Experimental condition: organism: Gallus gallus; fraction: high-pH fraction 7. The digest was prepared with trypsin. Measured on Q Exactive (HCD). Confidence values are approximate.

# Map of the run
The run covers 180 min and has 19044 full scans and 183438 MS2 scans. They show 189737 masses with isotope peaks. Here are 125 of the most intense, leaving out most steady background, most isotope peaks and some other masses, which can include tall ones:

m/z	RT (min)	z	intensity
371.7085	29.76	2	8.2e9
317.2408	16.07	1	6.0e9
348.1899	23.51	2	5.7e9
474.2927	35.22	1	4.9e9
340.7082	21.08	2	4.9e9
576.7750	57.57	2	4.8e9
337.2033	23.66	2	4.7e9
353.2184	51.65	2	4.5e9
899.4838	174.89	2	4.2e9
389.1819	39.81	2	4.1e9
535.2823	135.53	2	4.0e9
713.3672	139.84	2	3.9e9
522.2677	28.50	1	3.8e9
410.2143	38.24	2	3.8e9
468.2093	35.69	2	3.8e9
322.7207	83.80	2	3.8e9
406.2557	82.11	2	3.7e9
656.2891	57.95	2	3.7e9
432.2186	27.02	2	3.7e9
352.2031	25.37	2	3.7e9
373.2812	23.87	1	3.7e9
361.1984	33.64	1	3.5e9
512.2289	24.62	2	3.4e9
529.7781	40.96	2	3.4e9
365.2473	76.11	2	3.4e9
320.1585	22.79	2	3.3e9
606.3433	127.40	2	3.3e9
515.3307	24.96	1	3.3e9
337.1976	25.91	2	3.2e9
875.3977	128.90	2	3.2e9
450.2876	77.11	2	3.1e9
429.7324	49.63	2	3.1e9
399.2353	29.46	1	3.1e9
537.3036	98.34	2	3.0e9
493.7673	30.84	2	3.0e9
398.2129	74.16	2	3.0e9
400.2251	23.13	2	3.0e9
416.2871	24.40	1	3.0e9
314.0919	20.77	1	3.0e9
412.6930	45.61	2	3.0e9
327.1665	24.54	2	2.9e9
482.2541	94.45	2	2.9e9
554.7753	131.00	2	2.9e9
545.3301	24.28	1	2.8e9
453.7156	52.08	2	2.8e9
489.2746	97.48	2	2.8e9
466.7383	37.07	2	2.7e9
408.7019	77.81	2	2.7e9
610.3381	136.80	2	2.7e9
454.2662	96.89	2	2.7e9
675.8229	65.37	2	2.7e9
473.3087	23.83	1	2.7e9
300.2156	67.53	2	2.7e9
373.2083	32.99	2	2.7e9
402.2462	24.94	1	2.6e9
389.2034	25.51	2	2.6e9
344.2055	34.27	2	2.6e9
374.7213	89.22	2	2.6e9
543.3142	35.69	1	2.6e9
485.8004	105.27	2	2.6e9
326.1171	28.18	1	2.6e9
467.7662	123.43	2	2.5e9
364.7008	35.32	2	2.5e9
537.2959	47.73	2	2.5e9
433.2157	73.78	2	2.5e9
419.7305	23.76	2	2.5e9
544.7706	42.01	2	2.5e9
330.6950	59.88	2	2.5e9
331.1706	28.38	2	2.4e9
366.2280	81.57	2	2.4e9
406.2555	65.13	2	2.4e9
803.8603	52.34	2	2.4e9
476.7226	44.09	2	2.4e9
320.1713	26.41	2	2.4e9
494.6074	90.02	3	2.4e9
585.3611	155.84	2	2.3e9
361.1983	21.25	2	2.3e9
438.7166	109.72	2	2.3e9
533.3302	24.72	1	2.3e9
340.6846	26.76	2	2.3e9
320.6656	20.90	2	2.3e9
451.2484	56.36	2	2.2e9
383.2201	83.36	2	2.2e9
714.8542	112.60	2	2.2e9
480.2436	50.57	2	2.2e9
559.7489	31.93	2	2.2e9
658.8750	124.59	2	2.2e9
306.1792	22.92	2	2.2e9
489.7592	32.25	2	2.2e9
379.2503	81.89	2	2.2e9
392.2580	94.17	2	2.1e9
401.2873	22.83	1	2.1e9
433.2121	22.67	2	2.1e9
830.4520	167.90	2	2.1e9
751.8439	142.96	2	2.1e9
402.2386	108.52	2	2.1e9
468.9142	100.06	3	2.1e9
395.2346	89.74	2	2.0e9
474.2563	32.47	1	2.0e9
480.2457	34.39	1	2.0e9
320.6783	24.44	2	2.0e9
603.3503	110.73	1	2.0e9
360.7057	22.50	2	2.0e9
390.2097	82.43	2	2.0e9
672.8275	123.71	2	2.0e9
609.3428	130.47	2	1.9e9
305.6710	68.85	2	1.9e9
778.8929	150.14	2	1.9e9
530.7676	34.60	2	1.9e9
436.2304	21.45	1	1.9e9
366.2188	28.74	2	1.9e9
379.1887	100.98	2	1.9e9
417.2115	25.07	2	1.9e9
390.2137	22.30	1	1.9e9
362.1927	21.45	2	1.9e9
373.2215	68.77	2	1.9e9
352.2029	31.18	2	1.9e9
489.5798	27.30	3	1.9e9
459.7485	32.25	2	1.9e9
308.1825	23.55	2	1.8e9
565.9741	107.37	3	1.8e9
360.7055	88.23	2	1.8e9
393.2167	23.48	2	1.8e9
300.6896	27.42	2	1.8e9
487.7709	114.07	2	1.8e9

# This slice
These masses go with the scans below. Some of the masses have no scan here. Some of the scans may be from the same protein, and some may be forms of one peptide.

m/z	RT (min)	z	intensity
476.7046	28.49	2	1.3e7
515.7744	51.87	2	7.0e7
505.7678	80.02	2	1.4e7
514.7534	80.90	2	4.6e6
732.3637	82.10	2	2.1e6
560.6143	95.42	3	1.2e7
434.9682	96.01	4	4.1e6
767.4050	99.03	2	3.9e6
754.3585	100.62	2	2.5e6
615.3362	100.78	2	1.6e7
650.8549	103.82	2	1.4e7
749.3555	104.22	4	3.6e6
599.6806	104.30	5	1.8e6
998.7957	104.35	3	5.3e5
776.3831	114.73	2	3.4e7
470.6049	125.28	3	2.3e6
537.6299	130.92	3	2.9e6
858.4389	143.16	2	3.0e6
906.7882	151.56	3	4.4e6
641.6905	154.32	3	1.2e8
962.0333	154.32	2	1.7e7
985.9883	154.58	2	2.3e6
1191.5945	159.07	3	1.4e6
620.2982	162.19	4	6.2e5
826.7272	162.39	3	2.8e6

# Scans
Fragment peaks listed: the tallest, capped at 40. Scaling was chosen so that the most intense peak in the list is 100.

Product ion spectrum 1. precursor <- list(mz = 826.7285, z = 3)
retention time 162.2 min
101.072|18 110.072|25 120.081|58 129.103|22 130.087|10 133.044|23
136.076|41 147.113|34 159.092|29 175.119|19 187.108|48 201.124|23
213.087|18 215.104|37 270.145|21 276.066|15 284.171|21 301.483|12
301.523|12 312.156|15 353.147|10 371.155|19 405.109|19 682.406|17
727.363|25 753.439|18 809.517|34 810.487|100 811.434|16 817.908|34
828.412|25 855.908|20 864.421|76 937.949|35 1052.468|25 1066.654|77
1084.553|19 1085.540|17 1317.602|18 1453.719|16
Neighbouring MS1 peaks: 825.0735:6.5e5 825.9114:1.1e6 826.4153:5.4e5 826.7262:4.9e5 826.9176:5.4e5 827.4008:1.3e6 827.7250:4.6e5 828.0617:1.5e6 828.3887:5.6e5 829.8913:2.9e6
Ranking:
1. ADADDHLSVQVDESGWAWLVHK - 0.60
Source protein: Nuclear pore complex protein Nup133 (NUP133, A0A8V0Y4X5), if the peptide is right
Annotation:
ion	m/z
imm. Q	101.072
imm. H	110.072
y(1)-H2O	129.103
y(1)-NH3	130.087
y(1)	147.113
imm. W	159.092
y(2)	284.171
y(5)	682.406
y(6)	753.439
b(10)	1052.468

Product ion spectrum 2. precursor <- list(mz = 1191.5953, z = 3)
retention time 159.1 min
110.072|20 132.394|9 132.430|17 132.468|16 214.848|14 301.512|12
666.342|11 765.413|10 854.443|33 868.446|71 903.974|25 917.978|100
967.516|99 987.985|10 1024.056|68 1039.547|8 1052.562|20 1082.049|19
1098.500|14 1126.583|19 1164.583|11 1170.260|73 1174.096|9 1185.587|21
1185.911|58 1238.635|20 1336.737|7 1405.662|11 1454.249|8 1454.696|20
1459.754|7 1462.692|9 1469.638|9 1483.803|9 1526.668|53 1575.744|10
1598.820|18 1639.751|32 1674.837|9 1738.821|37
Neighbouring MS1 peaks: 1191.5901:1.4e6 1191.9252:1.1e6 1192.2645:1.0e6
Ranking:
1. TERPVNSAALSPIFDHVVLGGGQEAM(+15.99)DVTTTSTR - 0.90
Source protein: Eukaryotic translation initiation factor 3 subunit I (EIF3I, E1C6T8)
Annotation:
ion	m/z
imm. H	110.072
y(6)	666.342
y(7)	765.413
b(16)^2	868.446
b(17)^2	917.978
b(18)^2	967.516
y(19)^2	987.985
b(19)^2	1024.056
b(10)	1039.547
b(20)^2	1052.562
y(10)	1098.500
b(11)	1126.583
precursor-CH4SO^3	1170.260
precursor-H2O^3	1185.587
precursor-NH3^3	1185.911
b(13)	1336.737
y(14)-CH4SO	1405.662
y(14)	1469.638
b(14)	1483.803
y(15)	1526.668
b(15)	1598.820
y(16)	1639.751
y(17)-CH4SO	1674.837
y(17)	1738.821

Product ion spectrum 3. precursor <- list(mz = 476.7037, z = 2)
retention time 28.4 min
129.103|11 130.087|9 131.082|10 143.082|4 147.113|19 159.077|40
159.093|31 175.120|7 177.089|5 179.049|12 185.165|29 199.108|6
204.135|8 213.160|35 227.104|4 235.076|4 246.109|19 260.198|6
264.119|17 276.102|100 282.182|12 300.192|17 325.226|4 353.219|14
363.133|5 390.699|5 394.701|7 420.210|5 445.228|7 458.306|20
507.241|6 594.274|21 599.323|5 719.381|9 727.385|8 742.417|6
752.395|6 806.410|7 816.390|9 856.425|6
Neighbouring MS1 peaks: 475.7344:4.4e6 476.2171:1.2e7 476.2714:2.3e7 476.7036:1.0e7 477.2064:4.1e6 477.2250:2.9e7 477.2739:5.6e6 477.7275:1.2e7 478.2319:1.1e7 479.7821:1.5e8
Ranking:
1. DGWSSSEGK - 0.99
Source protein: Nuclear pore complex protein Nup133 (NUP133, A0A8V0Y4X5)
Annotation:
ion	m/z
y(1)-H2O	129.103
y(1)-NH3	130.087
y(1)	147.113
imm. W	159.093
y(2)	204.135
y(4)	420.210
y(5)	507.241
y(6)	594.274

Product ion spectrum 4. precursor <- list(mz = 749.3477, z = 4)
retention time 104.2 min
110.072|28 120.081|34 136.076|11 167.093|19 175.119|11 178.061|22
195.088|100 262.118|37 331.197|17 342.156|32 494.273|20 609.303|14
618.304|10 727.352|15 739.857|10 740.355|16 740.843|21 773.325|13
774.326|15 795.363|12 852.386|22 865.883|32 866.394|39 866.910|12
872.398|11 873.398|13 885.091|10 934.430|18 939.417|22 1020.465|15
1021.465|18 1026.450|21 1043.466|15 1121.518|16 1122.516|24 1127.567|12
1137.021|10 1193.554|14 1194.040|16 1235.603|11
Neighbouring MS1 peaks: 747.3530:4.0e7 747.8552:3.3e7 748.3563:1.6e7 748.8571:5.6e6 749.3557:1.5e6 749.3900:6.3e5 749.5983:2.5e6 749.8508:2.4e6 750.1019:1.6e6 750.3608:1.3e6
Ranking:
1. GHFGPINSVAFHPDGK(+57.02)SYSSGGEDGYVR - 0.35
Source protein: Eukaryotic translation initiation factor 3 subunit I (EIF3I, E1C6T8), if the peptide is right
Annotation:
ion	m/z
imm. H	110.072
imm. F	120.081
imm. Y	136.076
a(2)	167.093
y(1)	175.119
b(2)	195.088
b(3)	342.156
y(4)	494.273
y(7)	795.363
y(8)	852.386
y(16)^2	865.883
y(9)	939.417
y(10)	1026.450
y(19)^2	1043.466
b(11)	1127.567
b(23)^2	1193.554

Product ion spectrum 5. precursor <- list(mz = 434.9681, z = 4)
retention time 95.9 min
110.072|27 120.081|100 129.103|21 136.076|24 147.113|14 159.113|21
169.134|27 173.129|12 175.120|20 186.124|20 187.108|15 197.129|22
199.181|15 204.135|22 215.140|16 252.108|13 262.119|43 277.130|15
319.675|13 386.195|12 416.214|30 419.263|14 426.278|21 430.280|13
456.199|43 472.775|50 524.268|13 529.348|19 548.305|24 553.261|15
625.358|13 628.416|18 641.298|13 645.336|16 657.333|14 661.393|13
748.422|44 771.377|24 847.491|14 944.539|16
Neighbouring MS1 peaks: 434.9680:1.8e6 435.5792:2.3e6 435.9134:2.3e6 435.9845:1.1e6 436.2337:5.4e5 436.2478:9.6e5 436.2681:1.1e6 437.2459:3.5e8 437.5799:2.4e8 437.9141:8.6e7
Ranking:
1. (+57.02)-GHFGPINSVAFHPDGK - 0.20
2. GH(+57.02)FGPINSVAFHPDGK - 0.15
Source protein: Eukaryotic translation initiation factor 3 subunit I (EIF3I, E1C6T8), if the peptide is right
Annotation (top candidate):
ion	m/z
imm. H	110.072
imm. F	120.081
y(1)-H2O	129.103
y(1)	147.113
y(2)-H2O	186.124
y(2)-NH3	187.108
y(2)	204.135
b(2)	252.108
b(5)^2	277.130
y(7)^2	386.195
y(4)	416.214
b(4)	456.199
y(7)	771.377

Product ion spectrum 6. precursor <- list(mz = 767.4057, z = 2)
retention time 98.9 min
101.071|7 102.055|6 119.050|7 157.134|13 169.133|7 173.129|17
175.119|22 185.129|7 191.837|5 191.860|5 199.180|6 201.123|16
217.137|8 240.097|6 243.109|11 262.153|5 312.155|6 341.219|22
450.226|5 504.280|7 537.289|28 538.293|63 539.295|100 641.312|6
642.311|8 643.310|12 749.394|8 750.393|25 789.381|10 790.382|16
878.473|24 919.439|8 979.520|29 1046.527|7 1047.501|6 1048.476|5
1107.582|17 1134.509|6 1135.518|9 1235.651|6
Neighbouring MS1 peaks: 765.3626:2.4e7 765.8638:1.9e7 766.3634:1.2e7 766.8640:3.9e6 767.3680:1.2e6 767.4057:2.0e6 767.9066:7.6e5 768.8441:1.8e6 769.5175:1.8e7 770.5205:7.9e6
Ranking:
1. AINQQTGAFVEISR - 0.99
Source protein: Far upstream element-binding protein 2 (KHSRP, Q92945, Homo sapiens)
Annotation:
ion	m/z
imm. Q	101.071
imm. E	102.055
a(2)	157.134
y(1)	175.119
b(2)	185.129
y(2)	262.153
y(4)	504.280
y(8)	878.473
y(9)	979.520
y(10)	1107.582
y(11)	1235.651

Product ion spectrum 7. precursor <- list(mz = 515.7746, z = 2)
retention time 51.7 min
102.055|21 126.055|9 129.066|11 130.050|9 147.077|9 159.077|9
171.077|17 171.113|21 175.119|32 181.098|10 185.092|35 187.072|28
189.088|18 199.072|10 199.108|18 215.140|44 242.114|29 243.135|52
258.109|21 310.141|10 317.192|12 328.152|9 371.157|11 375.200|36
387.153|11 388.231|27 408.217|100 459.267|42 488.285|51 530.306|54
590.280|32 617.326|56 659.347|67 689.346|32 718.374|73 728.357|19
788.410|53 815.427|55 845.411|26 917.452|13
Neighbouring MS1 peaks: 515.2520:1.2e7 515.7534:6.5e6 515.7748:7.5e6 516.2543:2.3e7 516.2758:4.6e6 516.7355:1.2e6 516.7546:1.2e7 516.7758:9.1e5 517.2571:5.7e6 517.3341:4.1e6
Ranking:
1. LEVVAQEDK - 0.98
Source protein: Nuclear pore complex protein Nup133 (NUP133, A0A8V0Y4X5)
Annotation:
ion	m/z
imm. E	102.055
a(2)	215.140
b(2)	243.135
y(5)	590.280
y(6)	689.346
y(7)	788.410
y(8)	917.452

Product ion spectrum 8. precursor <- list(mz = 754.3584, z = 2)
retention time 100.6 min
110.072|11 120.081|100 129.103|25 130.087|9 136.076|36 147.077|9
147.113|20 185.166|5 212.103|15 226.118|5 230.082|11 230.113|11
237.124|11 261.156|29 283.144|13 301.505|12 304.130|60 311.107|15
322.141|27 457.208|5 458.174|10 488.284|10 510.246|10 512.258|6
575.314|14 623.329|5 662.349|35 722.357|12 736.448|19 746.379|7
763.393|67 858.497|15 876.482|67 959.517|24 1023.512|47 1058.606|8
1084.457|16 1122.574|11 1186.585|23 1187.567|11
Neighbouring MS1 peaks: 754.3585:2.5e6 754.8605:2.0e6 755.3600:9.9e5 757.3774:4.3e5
Ranking:
1. SSFYM(+15.99)LTSSNLNK - 0.99
Source protein: Nuclear pore complex protein Nup133 (NUP133, A0A8V0Y4X5)
Annotation:
ion	m/z
imm. F	120.081
y(1)-H2O	129.103
y(1)-NH3	130.087
imm. Y	136.076
a(2)	147.077
y(1)	147.113
y(2)	261.156
b(3)-H2O	304.130
internal YM(+15.99)	311.107
b(3)	322.141
internal FYM(+15.99)	458.174
y(4)	488.284
y(9)^2	512.258
y(5)	575.314
y(6)	662.349
precursor-CH4SO^2	722.357
y(7)-NH3	746.379
y(7)	763.393
y(8)	876.482
y(9)-CH4SO	959.517
y(9)	1023.512
y(10)-CH4SO	1122.574
y(10)	1186.585

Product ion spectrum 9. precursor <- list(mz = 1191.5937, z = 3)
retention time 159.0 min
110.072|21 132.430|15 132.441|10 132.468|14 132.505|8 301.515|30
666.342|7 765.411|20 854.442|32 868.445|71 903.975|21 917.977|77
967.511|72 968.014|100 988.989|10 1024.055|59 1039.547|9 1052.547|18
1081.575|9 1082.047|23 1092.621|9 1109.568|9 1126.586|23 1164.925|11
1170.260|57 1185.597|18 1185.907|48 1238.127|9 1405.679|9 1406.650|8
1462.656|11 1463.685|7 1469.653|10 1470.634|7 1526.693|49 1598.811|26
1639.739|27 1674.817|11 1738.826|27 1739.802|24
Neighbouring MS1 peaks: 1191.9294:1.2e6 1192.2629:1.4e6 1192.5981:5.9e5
Same precursor as scan 2 and at about the same time. Recurring here: scan 2's b(19)^2, b(20)^2, y(6), y(7), y(14), y(15), y(16) and y(17).
Ranking:
1. TERPVNSAALSPIFDHVVLGGGQEAM(+15.99)DVTTTSTR - 0.90
Source protein: Eukaryotic translation initiation factor 3 subunit I (EIF3I, E1C6T8)
Annotation:
ion	m/z
imm. H	110.072
y(6)	666.342
y(7)	765.411
b(16)^2	868.445
b(17)^2	917.977
b(18)^2	967.511
b(18)^2 M+1	968.014
b(19)^2	1024.055
b(10)	1039.547
b(20)^2	1052.547
b(22)^2	1109.568
b(11)	1126.586
precursor-CH4SO^3	1170.260
precursor-H2O^3	1185.597
precursor-NH3^3	1185.907
b(24)^2	1238.127
y(14)	1469.653
y(15)	1526.693
b(15)	1598.811
y(16)	1639.739
y(17)	1738.826

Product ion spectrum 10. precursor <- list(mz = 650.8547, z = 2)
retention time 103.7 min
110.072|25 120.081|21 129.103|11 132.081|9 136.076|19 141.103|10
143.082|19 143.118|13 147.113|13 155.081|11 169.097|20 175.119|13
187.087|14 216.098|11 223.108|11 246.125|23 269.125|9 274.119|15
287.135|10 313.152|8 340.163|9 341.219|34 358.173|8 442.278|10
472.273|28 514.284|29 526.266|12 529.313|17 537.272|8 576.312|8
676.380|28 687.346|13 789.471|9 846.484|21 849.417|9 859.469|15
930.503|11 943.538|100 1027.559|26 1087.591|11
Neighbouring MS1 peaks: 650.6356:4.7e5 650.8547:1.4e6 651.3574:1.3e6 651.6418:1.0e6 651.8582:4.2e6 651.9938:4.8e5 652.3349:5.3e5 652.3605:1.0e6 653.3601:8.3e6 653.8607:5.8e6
Ranking:
1. AAAGSPGLFSPVAR - 0.99
Source protein: Nuclear pore complex protein Nup133 (NUP133, A0A8V0Y4X5)
Annotation:
ion	m/z
imm. F	120.081
b(2)	143.082
internal PG	155.081
y(1)	175.119
internal AGS	216.098
internal AAGS	287.135
internal AGSP	313.152
b(5)-H2O	340.163
b(5)	358.173
y(4)	442.278
y(9)^2	472.273
y(5)	529.313
y(6)	676.380
y(7)	789.471
y(8)	846.484
y(9)	943.538
y(11)	1087.591

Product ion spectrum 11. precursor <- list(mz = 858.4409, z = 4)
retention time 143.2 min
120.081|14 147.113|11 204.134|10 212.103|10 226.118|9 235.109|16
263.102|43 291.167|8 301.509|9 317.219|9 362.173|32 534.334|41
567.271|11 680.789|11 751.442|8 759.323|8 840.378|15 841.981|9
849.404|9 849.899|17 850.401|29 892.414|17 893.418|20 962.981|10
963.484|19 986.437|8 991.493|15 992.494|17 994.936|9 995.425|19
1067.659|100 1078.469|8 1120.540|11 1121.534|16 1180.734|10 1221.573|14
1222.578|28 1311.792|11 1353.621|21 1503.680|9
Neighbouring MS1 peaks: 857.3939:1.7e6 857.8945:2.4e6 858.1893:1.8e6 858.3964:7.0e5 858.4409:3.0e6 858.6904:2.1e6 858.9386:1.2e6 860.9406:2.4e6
Ranking:
1. GGPPGQFHDNANGGQNGTVQEIMIPAGKAGLVIGK at M+1 - 0.50
Source protein: Far upstream element-binding protein 2 (KHSRP, Q92945, Homo sapiens), if the peptide is right
Annotation:
ion	m/z
imm. F	120.081
y(1)	147.113
y(2)	204.134
b(3)	212.103
y(3)	317.219
b(11)	1078.469

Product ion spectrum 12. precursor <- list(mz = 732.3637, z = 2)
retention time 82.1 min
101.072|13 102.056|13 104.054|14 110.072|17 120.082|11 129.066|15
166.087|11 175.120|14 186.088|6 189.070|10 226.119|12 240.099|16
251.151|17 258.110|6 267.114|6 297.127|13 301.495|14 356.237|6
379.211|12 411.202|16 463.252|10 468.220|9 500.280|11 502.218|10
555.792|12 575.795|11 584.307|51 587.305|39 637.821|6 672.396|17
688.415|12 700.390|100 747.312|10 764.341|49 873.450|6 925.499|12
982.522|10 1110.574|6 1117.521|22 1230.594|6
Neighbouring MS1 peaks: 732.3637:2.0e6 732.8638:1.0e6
Ranking:
1. IHQHALPQGQGMF - 0.99
Source protein: Nuclear pore complex protein Nup133 (NUP133, A0A8V0Y4X5)
Annotation:
ion	m/z
imm. Q	101.072
imm. M	104.054
imm. H	110.072
imm. F	120.082
y(1)	166.087
internal QG	186.088
internal GM	189.070
internal PQ	226.119
b(2)	251.151
y(2)	297.127
b(3)	379.211
internal PQGQ	411.202
b(8)^2	463.252
internal PQGQG	468.220
b(10)^2	555.792
b(11)-NH3^2	575.795
b(11)^2	584.307
b(5)	587.305
a(6)	672.396
b(6)	700.390
y(7)-NH3	747.312
y(7)	764.341
b(8)	925.499
b(9)	982.522
b(10)	1110.574

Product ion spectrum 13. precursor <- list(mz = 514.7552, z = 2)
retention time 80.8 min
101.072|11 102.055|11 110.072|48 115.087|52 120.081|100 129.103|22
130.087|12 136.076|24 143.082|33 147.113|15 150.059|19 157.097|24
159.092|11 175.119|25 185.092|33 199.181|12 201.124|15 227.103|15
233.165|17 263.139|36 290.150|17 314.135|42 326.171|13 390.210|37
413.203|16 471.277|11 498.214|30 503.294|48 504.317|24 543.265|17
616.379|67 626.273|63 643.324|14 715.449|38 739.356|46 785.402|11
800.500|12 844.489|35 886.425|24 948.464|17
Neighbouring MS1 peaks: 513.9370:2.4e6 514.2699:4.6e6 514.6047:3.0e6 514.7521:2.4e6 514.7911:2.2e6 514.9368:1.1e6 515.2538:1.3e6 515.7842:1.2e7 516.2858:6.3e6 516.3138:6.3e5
Ranking:
1. AAFLQYC(+57.02)R - 0.80
Source protein: Nuclear pore complex protein Nup133 (NUP133, A0A8V0Y4X5), if the peptide is right
Annotation:
ion	m/z
imm. Q	101.072
a(2)	115.087
imm. F	120.081
imm. Y	136.076
b(2)	143.082
y(1)	175.119
b(3)	290.150
y(3)	498.214
y(4)	626.273
y(5)	739.356
y(6)	886.425

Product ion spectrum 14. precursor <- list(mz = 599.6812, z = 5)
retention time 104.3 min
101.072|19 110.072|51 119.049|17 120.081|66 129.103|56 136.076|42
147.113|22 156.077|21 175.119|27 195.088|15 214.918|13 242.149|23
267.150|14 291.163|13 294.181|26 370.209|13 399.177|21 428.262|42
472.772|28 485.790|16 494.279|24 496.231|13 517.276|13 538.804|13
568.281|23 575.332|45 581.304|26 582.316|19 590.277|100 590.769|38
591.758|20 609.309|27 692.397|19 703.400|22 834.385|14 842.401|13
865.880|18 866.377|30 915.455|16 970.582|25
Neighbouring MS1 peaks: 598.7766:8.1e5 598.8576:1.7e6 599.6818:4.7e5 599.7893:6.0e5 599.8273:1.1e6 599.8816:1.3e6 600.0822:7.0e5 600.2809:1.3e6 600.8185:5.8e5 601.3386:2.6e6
Ranking:
1. GHFGPINSVAFHPDGK(+57.02)SYSSGGEDGYVR - 0.25
Source protein: Eukaryotic translation initiation factor 3 subunit I (EIF3I, E1C6T8), if the peptide is right
Annotation:
ion	m/z
imm. H	110.072
imm. F	120.081
imm. Y	136.076
y(1)	175.119
b(2)	195.088
b(4)	399.177
y(4)	494.279
b(5)	496.231
b(6)	609.309
b(24)^3	834.385
y(16)^2	865.880
y(16)^2 M+1	866.377

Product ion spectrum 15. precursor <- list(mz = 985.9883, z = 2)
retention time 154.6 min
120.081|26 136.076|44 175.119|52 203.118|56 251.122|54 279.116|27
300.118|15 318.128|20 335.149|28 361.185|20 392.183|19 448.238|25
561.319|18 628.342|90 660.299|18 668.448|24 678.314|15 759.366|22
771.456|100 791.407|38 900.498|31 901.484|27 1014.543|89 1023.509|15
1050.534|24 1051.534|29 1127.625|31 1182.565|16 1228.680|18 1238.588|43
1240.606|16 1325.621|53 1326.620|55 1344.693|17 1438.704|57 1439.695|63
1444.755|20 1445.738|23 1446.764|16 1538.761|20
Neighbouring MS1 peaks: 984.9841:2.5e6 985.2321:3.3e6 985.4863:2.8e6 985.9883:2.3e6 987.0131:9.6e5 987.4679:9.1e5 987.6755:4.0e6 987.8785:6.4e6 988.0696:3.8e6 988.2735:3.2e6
Ranking:
1. YGNVVLSGGTTM(+15.99)FPGIADR - 0.90
Source protein: Putative actin-22 (act22, Q553U6, Dictyostelium discoideum) (or a close relative)
Annotation:
ion	m/z
imm. F	120.081
imm. Y	136.076
y(1)	175.119
y(3)	361.185
y(6)	628.342
y(12)	1238.588
y(13)	1325.621
b(13)-NH3	1326.620
y(14)	1438.704
y(14) M+1	1439.695

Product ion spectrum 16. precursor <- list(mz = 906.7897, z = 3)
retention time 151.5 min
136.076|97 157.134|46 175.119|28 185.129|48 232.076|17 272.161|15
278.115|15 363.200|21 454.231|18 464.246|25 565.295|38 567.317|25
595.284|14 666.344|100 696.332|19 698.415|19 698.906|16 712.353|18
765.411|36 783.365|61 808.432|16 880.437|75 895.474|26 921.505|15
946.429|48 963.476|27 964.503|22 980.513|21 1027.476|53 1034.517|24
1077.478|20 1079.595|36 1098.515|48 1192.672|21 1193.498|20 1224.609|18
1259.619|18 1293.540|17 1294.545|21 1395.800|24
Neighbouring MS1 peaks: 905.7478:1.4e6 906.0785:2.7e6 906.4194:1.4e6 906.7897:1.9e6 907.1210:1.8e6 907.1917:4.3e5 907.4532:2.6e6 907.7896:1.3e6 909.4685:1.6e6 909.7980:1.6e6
Against scan 9, the neutral mass is about 854.41 Da lighter. Recurring here: scan 9's y(6) and y(7). Shifted by that mass: scan 9's b(10) to 185.129 (b(2) here).
Ranking:
1. ALSPIFDHVVLGGGQEAM(+15.99)DVTTTSTR - 0.90
Source protein: Eukaryotic translation initiation factor 3 subunit I (EIF3I, E1C6T8)
Annotation:
ion	m/z
a(2)	157.134
y(1)	175.119
b(2)	185.129
b(3)	272.161
y(3)	363.200
y(4)	464.246
y(5)	565.295
y(6)	666.344
y(7)	765.411
y(8)	880.437
y(9)-CH4SO	963.476
b(9)	980.513
y(9)	1027.476
y(10)-CH4SO	1034.517
b(10)	1079.595
y(10)	1098.515
b(11)	1192.672

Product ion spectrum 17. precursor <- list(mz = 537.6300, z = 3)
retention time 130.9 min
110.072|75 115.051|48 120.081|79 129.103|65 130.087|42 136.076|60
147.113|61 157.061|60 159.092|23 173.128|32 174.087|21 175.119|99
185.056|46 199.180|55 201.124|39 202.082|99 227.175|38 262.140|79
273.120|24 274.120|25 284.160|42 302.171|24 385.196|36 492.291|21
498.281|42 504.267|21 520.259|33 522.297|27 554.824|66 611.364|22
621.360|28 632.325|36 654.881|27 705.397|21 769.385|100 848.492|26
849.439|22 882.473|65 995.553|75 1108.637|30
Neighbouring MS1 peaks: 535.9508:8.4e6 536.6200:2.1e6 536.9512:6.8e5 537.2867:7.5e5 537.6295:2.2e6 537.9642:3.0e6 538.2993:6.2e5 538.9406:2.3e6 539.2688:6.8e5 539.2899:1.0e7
Ranking:
1. SNTSLILLHQLEDK - 0.90
2. SNTSLIILHQLEDK - 0.10
Source protein: Nuclear pore complex protein Nup133 (NUP133, A0A8V0Y4X5)
Annotation (top candidate):
ion	m/z
imm. H	110.072
y(1)-H2O	129.103
y(1)-NH3	130.087
y(1)	147.113
internal SL-CO	173.128
a(2)	174.087
b(2)-NH3	185.056
internal LI-CO	199.180
internal SL	201.124
b(2)	202.082
internal LI	227.175
y(2)	262.140
internal TSL-H2O	284.160
internal TSL	302.171
y(6)^2	385.196
internal LLHQ	492.291
y(8)^2	498.281
y(4)	504.267
y(9)^2	554.824
y(10)^2	611.364
y(5)	632.325
y(11)^2	654.881
y(6)	769.385
y(7)	882.473
y(8)	995.553
y(9)	1108.637

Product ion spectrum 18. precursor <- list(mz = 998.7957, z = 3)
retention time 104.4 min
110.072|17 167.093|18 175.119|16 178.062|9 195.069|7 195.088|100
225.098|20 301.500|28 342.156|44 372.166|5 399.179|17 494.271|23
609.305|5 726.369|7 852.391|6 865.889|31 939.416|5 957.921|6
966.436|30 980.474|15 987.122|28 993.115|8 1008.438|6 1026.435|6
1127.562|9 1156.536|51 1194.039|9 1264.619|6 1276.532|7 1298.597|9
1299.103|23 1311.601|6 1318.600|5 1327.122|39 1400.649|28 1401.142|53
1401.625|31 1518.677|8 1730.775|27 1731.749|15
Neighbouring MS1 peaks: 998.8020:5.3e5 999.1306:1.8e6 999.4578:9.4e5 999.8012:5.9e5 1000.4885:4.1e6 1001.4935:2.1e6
Ranking:
1. GHFGPINSVAFHPDGK(+57.02)SYSSGGEDGYVR - 0.40
Source protein: Eukaryotic translation initiation factor 3 subunit I (EIF3I, E1C6T8), if the peptide is right
Annotation:
ion	m/z
imm. H	110.072
a(2)	167.093
y(1)	175.119
b(2)	195.088
b(3)	342.156
b(4)	399.179
y(4)	494.271
b(6)	609.305
y(8)	852.391
y(16)^2	865.889
y(9)	939.416
precursor-NH3^3	993.115
y(10)-H2O	1008.438
y(10)	1026.435
b(11)	1127.562
b(12)	1264.619
y(12)	1276.532
y(24)^2	1298.597
y(24)^2 M+1	1299.103
y(25)-NH3^2	1318.600
y(25)^2	1327.122
y(26)^2	1400.649
y(26)^2 M+1	1401.142
b(27)-H2O^2	1401.625
y(14)	1518.677
y(16)	1730.775

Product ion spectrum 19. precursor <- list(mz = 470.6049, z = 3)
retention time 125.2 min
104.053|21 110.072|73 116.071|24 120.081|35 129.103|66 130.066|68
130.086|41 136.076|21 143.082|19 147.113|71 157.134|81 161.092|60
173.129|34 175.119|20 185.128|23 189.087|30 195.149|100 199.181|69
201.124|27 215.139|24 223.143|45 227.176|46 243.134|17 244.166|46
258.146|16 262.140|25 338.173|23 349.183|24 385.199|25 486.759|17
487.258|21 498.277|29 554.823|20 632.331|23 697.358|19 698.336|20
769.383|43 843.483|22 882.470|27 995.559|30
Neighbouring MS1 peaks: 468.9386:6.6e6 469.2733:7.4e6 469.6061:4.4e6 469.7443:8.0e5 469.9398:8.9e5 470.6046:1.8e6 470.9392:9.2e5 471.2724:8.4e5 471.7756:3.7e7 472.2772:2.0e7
Compared with scan 17, this peptide measures about 201.08 Da lighter. The peaks in common include scan 17's y(2), y(5), y(6), y(6)^2, y(7), y(8), y(8)^2 and y(9)^2.
Ranking:
1. TSLILLHQLEDK - 0.90
2. TSLIILHQLEDK - 0.10
Source protein: Nuclear pore complex protein Nup133 (NUP133, A0A8V0Y4X5)
Annotation (top candidate):
ion	m/z
imm. H	110.072
y(1)-H2O	129.103
y(1)-NH3	130.086
y(1)	147.113
a(2)	161.092
b(2)	189.087
y(2)	262.140
y(6)^2	385.199
y(8)^2	498.277
y(9)^2	554.823
y(5)	632.331
y(6)	769.383
y(7)	882.470
y(8)	995.559

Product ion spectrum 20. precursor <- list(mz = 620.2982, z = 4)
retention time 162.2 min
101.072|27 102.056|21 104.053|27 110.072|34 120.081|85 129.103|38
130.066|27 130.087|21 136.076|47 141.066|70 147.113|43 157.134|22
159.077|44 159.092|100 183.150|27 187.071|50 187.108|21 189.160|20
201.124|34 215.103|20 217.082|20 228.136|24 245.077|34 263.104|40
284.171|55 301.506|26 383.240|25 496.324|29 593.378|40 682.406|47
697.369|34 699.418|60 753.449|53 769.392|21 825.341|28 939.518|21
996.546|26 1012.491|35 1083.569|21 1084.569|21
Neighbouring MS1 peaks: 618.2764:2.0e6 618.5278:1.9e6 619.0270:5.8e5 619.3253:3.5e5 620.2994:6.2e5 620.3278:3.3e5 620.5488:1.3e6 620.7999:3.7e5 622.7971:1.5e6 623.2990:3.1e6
Ranking:
1. ADADDHLSVQVDESGWAWLVHK - 0.99
Source protein: Nuclear pore complex protein Nup133 (NUP133, A0A8V0Y4X5)
Annotation:
ion	m/z
imm. Q	101.072
imm. E	102.056
imm. H	110.072
y(1)-H2O	129.103
y(1)-NH3	130.087
y(1)	147.113
a(2)	159.077
imm. W	159.092
b(2)	187.071
internal SV	187.108
internal LS	201.124
internal VD	215.103
internal ES	217.082
y(5)^3	228.136
internal DE	245.077
y(2)	284.171
y(3)	383.240
y(4)	496.324
y(5)	682.406
y(6)	753.449
b(8)	825.341
y(7)	939.518
y(8)	996.546
y(9)	1083.569
y(9) M+1	1084.569

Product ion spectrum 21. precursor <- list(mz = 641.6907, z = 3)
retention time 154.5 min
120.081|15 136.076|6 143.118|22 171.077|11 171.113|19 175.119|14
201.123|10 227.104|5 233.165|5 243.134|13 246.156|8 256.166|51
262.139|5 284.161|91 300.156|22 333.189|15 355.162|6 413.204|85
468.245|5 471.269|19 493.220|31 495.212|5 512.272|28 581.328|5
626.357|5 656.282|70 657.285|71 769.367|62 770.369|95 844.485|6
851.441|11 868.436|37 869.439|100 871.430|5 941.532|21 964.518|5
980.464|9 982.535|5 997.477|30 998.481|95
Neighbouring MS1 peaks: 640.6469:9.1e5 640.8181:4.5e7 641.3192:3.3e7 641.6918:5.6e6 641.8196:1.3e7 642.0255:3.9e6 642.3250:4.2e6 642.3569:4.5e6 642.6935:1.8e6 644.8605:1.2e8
Ranking:
1. FLLHQETLPEQLLVDK - 0.90
Source protein: Nuclear pore complex protein Nup133 (NUP133, A0A8V0Y4X5)
Annotation:
ion	m/z
imm. F	120.081
a(2)	233.165
y(2)	262.139
y(8)^2	471.269
y(7)	844.485
b(7)-H2O	851.441
y(8)	941.532
b(8)-H2O	964.518
b(8)	982.535

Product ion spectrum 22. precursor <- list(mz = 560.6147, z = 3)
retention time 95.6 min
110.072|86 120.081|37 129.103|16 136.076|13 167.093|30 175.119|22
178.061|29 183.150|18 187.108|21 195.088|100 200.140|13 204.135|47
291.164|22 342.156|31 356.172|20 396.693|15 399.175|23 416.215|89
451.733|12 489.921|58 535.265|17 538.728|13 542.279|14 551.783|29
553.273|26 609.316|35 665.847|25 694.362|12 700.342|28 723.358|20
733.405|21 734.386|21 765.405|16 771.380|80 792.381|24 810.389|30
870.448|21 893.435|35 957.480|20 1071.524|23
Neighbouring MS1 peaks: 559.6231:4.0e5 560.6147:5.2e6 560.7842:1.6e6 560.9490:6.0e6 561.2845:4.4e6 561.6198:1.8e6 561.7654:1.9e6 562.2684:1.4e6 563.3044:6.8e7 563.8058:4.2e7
Ranking:
1. GHFGPINSVAFHPDGK - 0.99
Source protein: Eukaryotic translation initiation factor 3 subunit I (EIF3I, E1C6T8)
Annotation:
ion	m/z
imm. H	110.072
imm. F	120.081
y(1)-H2O	129.103
a(2)	167.093
y(2)-NH3	187.108
b(2)	195.088
y(2)	204.135
b(3)	342.156
internal AFH	356.172
b(8)-H2O^2	396.693
b(4)	399.175
y(4)	416.215
y(5)-H2O	535.265
y(5)	553.273
b(6)	609.316
y(6)	700.342
b(7)	723.358
y(7)	771.380
b(8)-H2O	792.381
b(8)	810.389
y(8)	870.448
y(9)	957.480
y(10)	1071.524

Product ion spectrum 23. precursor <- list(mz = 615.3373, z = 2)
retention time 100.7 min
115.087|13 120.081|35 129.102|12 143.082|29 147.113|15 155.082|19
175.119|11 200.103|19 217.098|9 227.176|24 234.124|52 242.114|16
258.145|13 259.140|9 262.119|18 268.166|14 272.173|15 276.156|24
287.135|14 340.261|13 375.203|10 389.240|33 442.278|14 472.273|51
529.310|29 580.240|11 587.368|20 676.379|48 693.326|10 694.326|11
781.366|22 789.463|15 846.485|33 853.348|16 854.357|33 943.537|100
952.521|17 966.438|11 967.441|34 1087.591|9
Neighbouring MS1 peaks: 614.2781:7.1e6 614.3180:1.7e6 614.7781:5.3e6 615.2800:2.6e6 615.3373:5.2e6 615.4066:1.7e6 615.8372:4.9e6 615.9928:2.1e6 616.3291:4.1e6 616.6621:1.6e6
Against scan 10, this peptide measures about 71.03 Da lighter. Recurring here: that scan's y(4), y(5), y(6), y(7), y(8), y(9), y(9)^2 and y(11). Moved by the same mass: that scan's b(5) to 287.135 (b(4) here).
Ranking:
1. AAGSPGLFSPVAR - 0.99
Source protein: Nuclear pore complex protein Nup133 (NUP133, A0A8V0Y4X5)
Annotation:
ion	m/z
a(2)	115.087
imm. F	120.081
b(2)	143.082
internal PG	155.082
y(1)	175.119
b(3)	200.103
internal GSP	242.114
a(4)	259.140
internal PGL	268.166
b(4)	287.135
y(4)	442.278
y(9)^2	472.273
y(5)	529.310
y(6)	676.379
y(7)	789.463
y(8)	846.485
y(9)	943.537
y(11)	1087.591

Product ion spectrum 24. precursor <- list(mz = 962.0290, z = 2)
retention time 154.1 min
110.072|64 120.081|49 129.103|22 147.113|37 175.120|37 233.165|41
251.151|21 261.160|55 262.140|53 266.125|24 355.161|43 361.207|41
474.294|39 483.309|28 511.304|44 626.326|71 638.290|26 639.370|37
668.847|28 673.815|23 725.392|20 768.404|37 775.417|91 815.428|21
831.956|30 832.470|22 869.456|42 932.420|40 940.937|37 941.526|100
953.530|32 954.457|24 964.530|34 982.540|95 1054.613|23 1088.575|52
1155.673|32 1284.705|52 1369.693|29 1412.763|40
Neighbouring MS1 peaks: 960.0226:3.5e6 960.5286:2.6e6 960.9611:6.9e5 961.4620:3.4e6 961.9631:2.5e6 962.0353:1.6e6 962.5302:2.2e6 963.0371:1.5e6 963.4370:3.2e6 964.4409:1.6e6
Same neutral mass as scan 21, at another charge and at about the same time. Recurring here: that scan's b(8), y(2) and y(8).
Ranking:
1. FLLHQETLPEQLLVDK - 0.99
Source protein: Nuclear pore complex protein Nup133 (NUP133, A0A8V0Y4X5)
Annotation:
ion	m/z
imm. H	110.072
imm. F	120.081
y(1)-H2O	129.103
y(1)	147.113
a(2)	233.165
internal LH	251.151
b(2)	261.160
y(2)	262.140
internal HQ	266.125
internal PEQ	355.161
y(3)	361.207
y(4)	474.294
a(4)	483.309
b(4)	511.304
b(5)	639.370
b(11)^2	668.847
b(12)^2	725.392
b(6)	768.404
y(13)^2	775.417
y(14)^2	831.956
b(7)	869.456
y(8)	941.526
precursor-NH3^2	953.530
b(8)-H2O	964.530
b(8)	982.540
y(9)	1054.613
y(10)	1155.673
y(11)	1284.705
y(12)	1412.763

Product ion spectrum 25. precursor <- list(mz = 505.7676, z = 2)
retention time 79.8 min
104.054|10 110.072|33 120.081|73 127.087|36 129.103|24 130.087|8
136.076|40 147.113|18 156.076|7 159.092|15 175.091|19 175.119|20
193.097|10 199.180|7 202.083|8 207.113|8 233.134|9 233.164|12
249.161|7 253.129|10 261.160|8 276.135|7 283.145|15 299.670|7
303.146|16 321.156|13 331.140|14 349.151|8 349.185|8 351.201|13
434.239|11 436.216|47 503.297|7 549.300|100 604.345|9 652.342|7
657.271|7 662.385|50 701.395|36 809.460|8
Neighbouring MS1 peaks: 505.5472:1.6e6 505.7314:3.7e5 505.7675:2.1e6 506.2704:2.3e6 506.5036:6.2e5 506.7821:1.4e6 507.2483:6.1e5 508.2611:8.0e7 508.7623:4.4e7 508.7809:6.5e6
Ranking:
1. GGSFILSSSR - 0.99
Source protein: Nuclear pore complex protein Nup133 (NUP133, A0A8V0Y4X5)
Annotation:
ion	m/z
imm. F	120.081
y(1)	175.119
b(3)	202.083
internal FI-CO	233.164
internal FI	261.160
a(4)	321.156
b(4)-H2O	331.140
b(4)	349.151
y(3)	349.185
y(4)	436.216
y(5)	549.300
y(6)	662.385
y(7)	809.460

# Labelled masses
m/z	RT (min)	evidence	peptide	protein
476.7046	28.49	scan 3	DGWSSSEGK	NUP133
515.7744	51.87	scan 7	LEVVAQEDK	NUP133
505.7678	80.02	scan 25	GGSFILSSSR	NUP133
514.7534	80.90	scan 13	AAFLQYC(+57.02)R (uncertain)	NUP133, if the peptide is right
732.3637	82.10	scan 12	IHQHALPQGQGMF	NUP133
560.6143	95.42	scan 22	GHFGPINSVAFHPDGK	EIF3I
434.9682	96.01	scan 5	(+57.02)-GHFGPINSVAFHPDGK (only a guess)	EIF3I, if the peptide is right
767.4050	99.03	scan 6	AINQQTGAFVEISR	KHSRP
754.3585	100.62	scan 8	SSFYM(+15.99)LTSSNLNK	NUP133
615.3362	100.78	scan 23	AAGSPGLFSPVAR	NUP133
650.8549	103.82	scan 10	AAAGSPGLFSPVAR	NUP133
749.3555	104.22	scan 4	GHFGPINSVAFHPDGK(+57.02)SYSSGGEDGYVR (only a guess)	EIF3I, if the peptide is right
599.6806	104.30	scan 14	GHFGPINSVAFHPDGK(+57.02)SYSSGGEDGYVR (only a guess)	EIF3I, if the peptide is right
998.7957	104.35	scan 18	GHFGPINSVAFHPDGK(+57.02)SYSSGGEDGYVR (only a guess)	EIF3I, if the peptide is right
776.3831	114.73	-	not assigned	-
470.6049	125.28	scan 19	TSLILLHQLEDK	NUP133
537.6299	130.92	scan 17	SNTSLILLHQLEDK	NUP133
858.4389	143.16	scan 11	GGPPGQFHDNANGGQNGTVQEIMIPAGKAGLVIGK at M+1 (uncertain)	KHSRP, if the peptide is right
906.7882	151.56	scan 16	ALSPIFDHVVLGGGQEAM(+15.99)DVTTTSTR	EIF3I
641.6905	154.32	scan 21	FLLHQETLPEQLLVDK	NUP133
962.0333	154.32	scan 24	FLLHQETLPEQLLVDK	NUP133
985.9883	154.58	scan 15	YGNVVLSGGTTM(+15.99)FPGIADR	act22 (or a close relative)
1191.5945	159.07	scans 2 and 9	TERPVNSAALSPIFDHVVLGGGQEAM(+15.99)DVTTTSTR	EIF3I
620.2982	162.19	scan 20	ADADDHLSVQVDESGWAWLVHK	NUP133
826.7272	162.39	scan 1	ADADDHLSVQVDESGWAWLVHK (uncertain)	NUP133, if the peptide is right

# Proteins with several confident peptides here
- Scans 2, 9, 16 and 22: 3 peptides of Eukaryotic translation initiation factor 3 subunit I (EIF3I, E1C6T8). These scans cover residues 228-261 and 283-298 of its 325 residues. Scans 4, 5, 14 and 18 may belong here too.
- Scans 3, 7, 8, 10, 12, 17, 19, 20, 21, 23, 24 and 25: 11 peptides of Nuclear pore complex protein Nup133 (NUP133, A0A8V0Y4X5). These scans cover residues 69-82, 128-149, 245-254, 268-280, 312-324, 538-546, 619-632, 1026-1041 and 1106-1114 of its 1181 residues. Scans 1 and 13 may belong here too.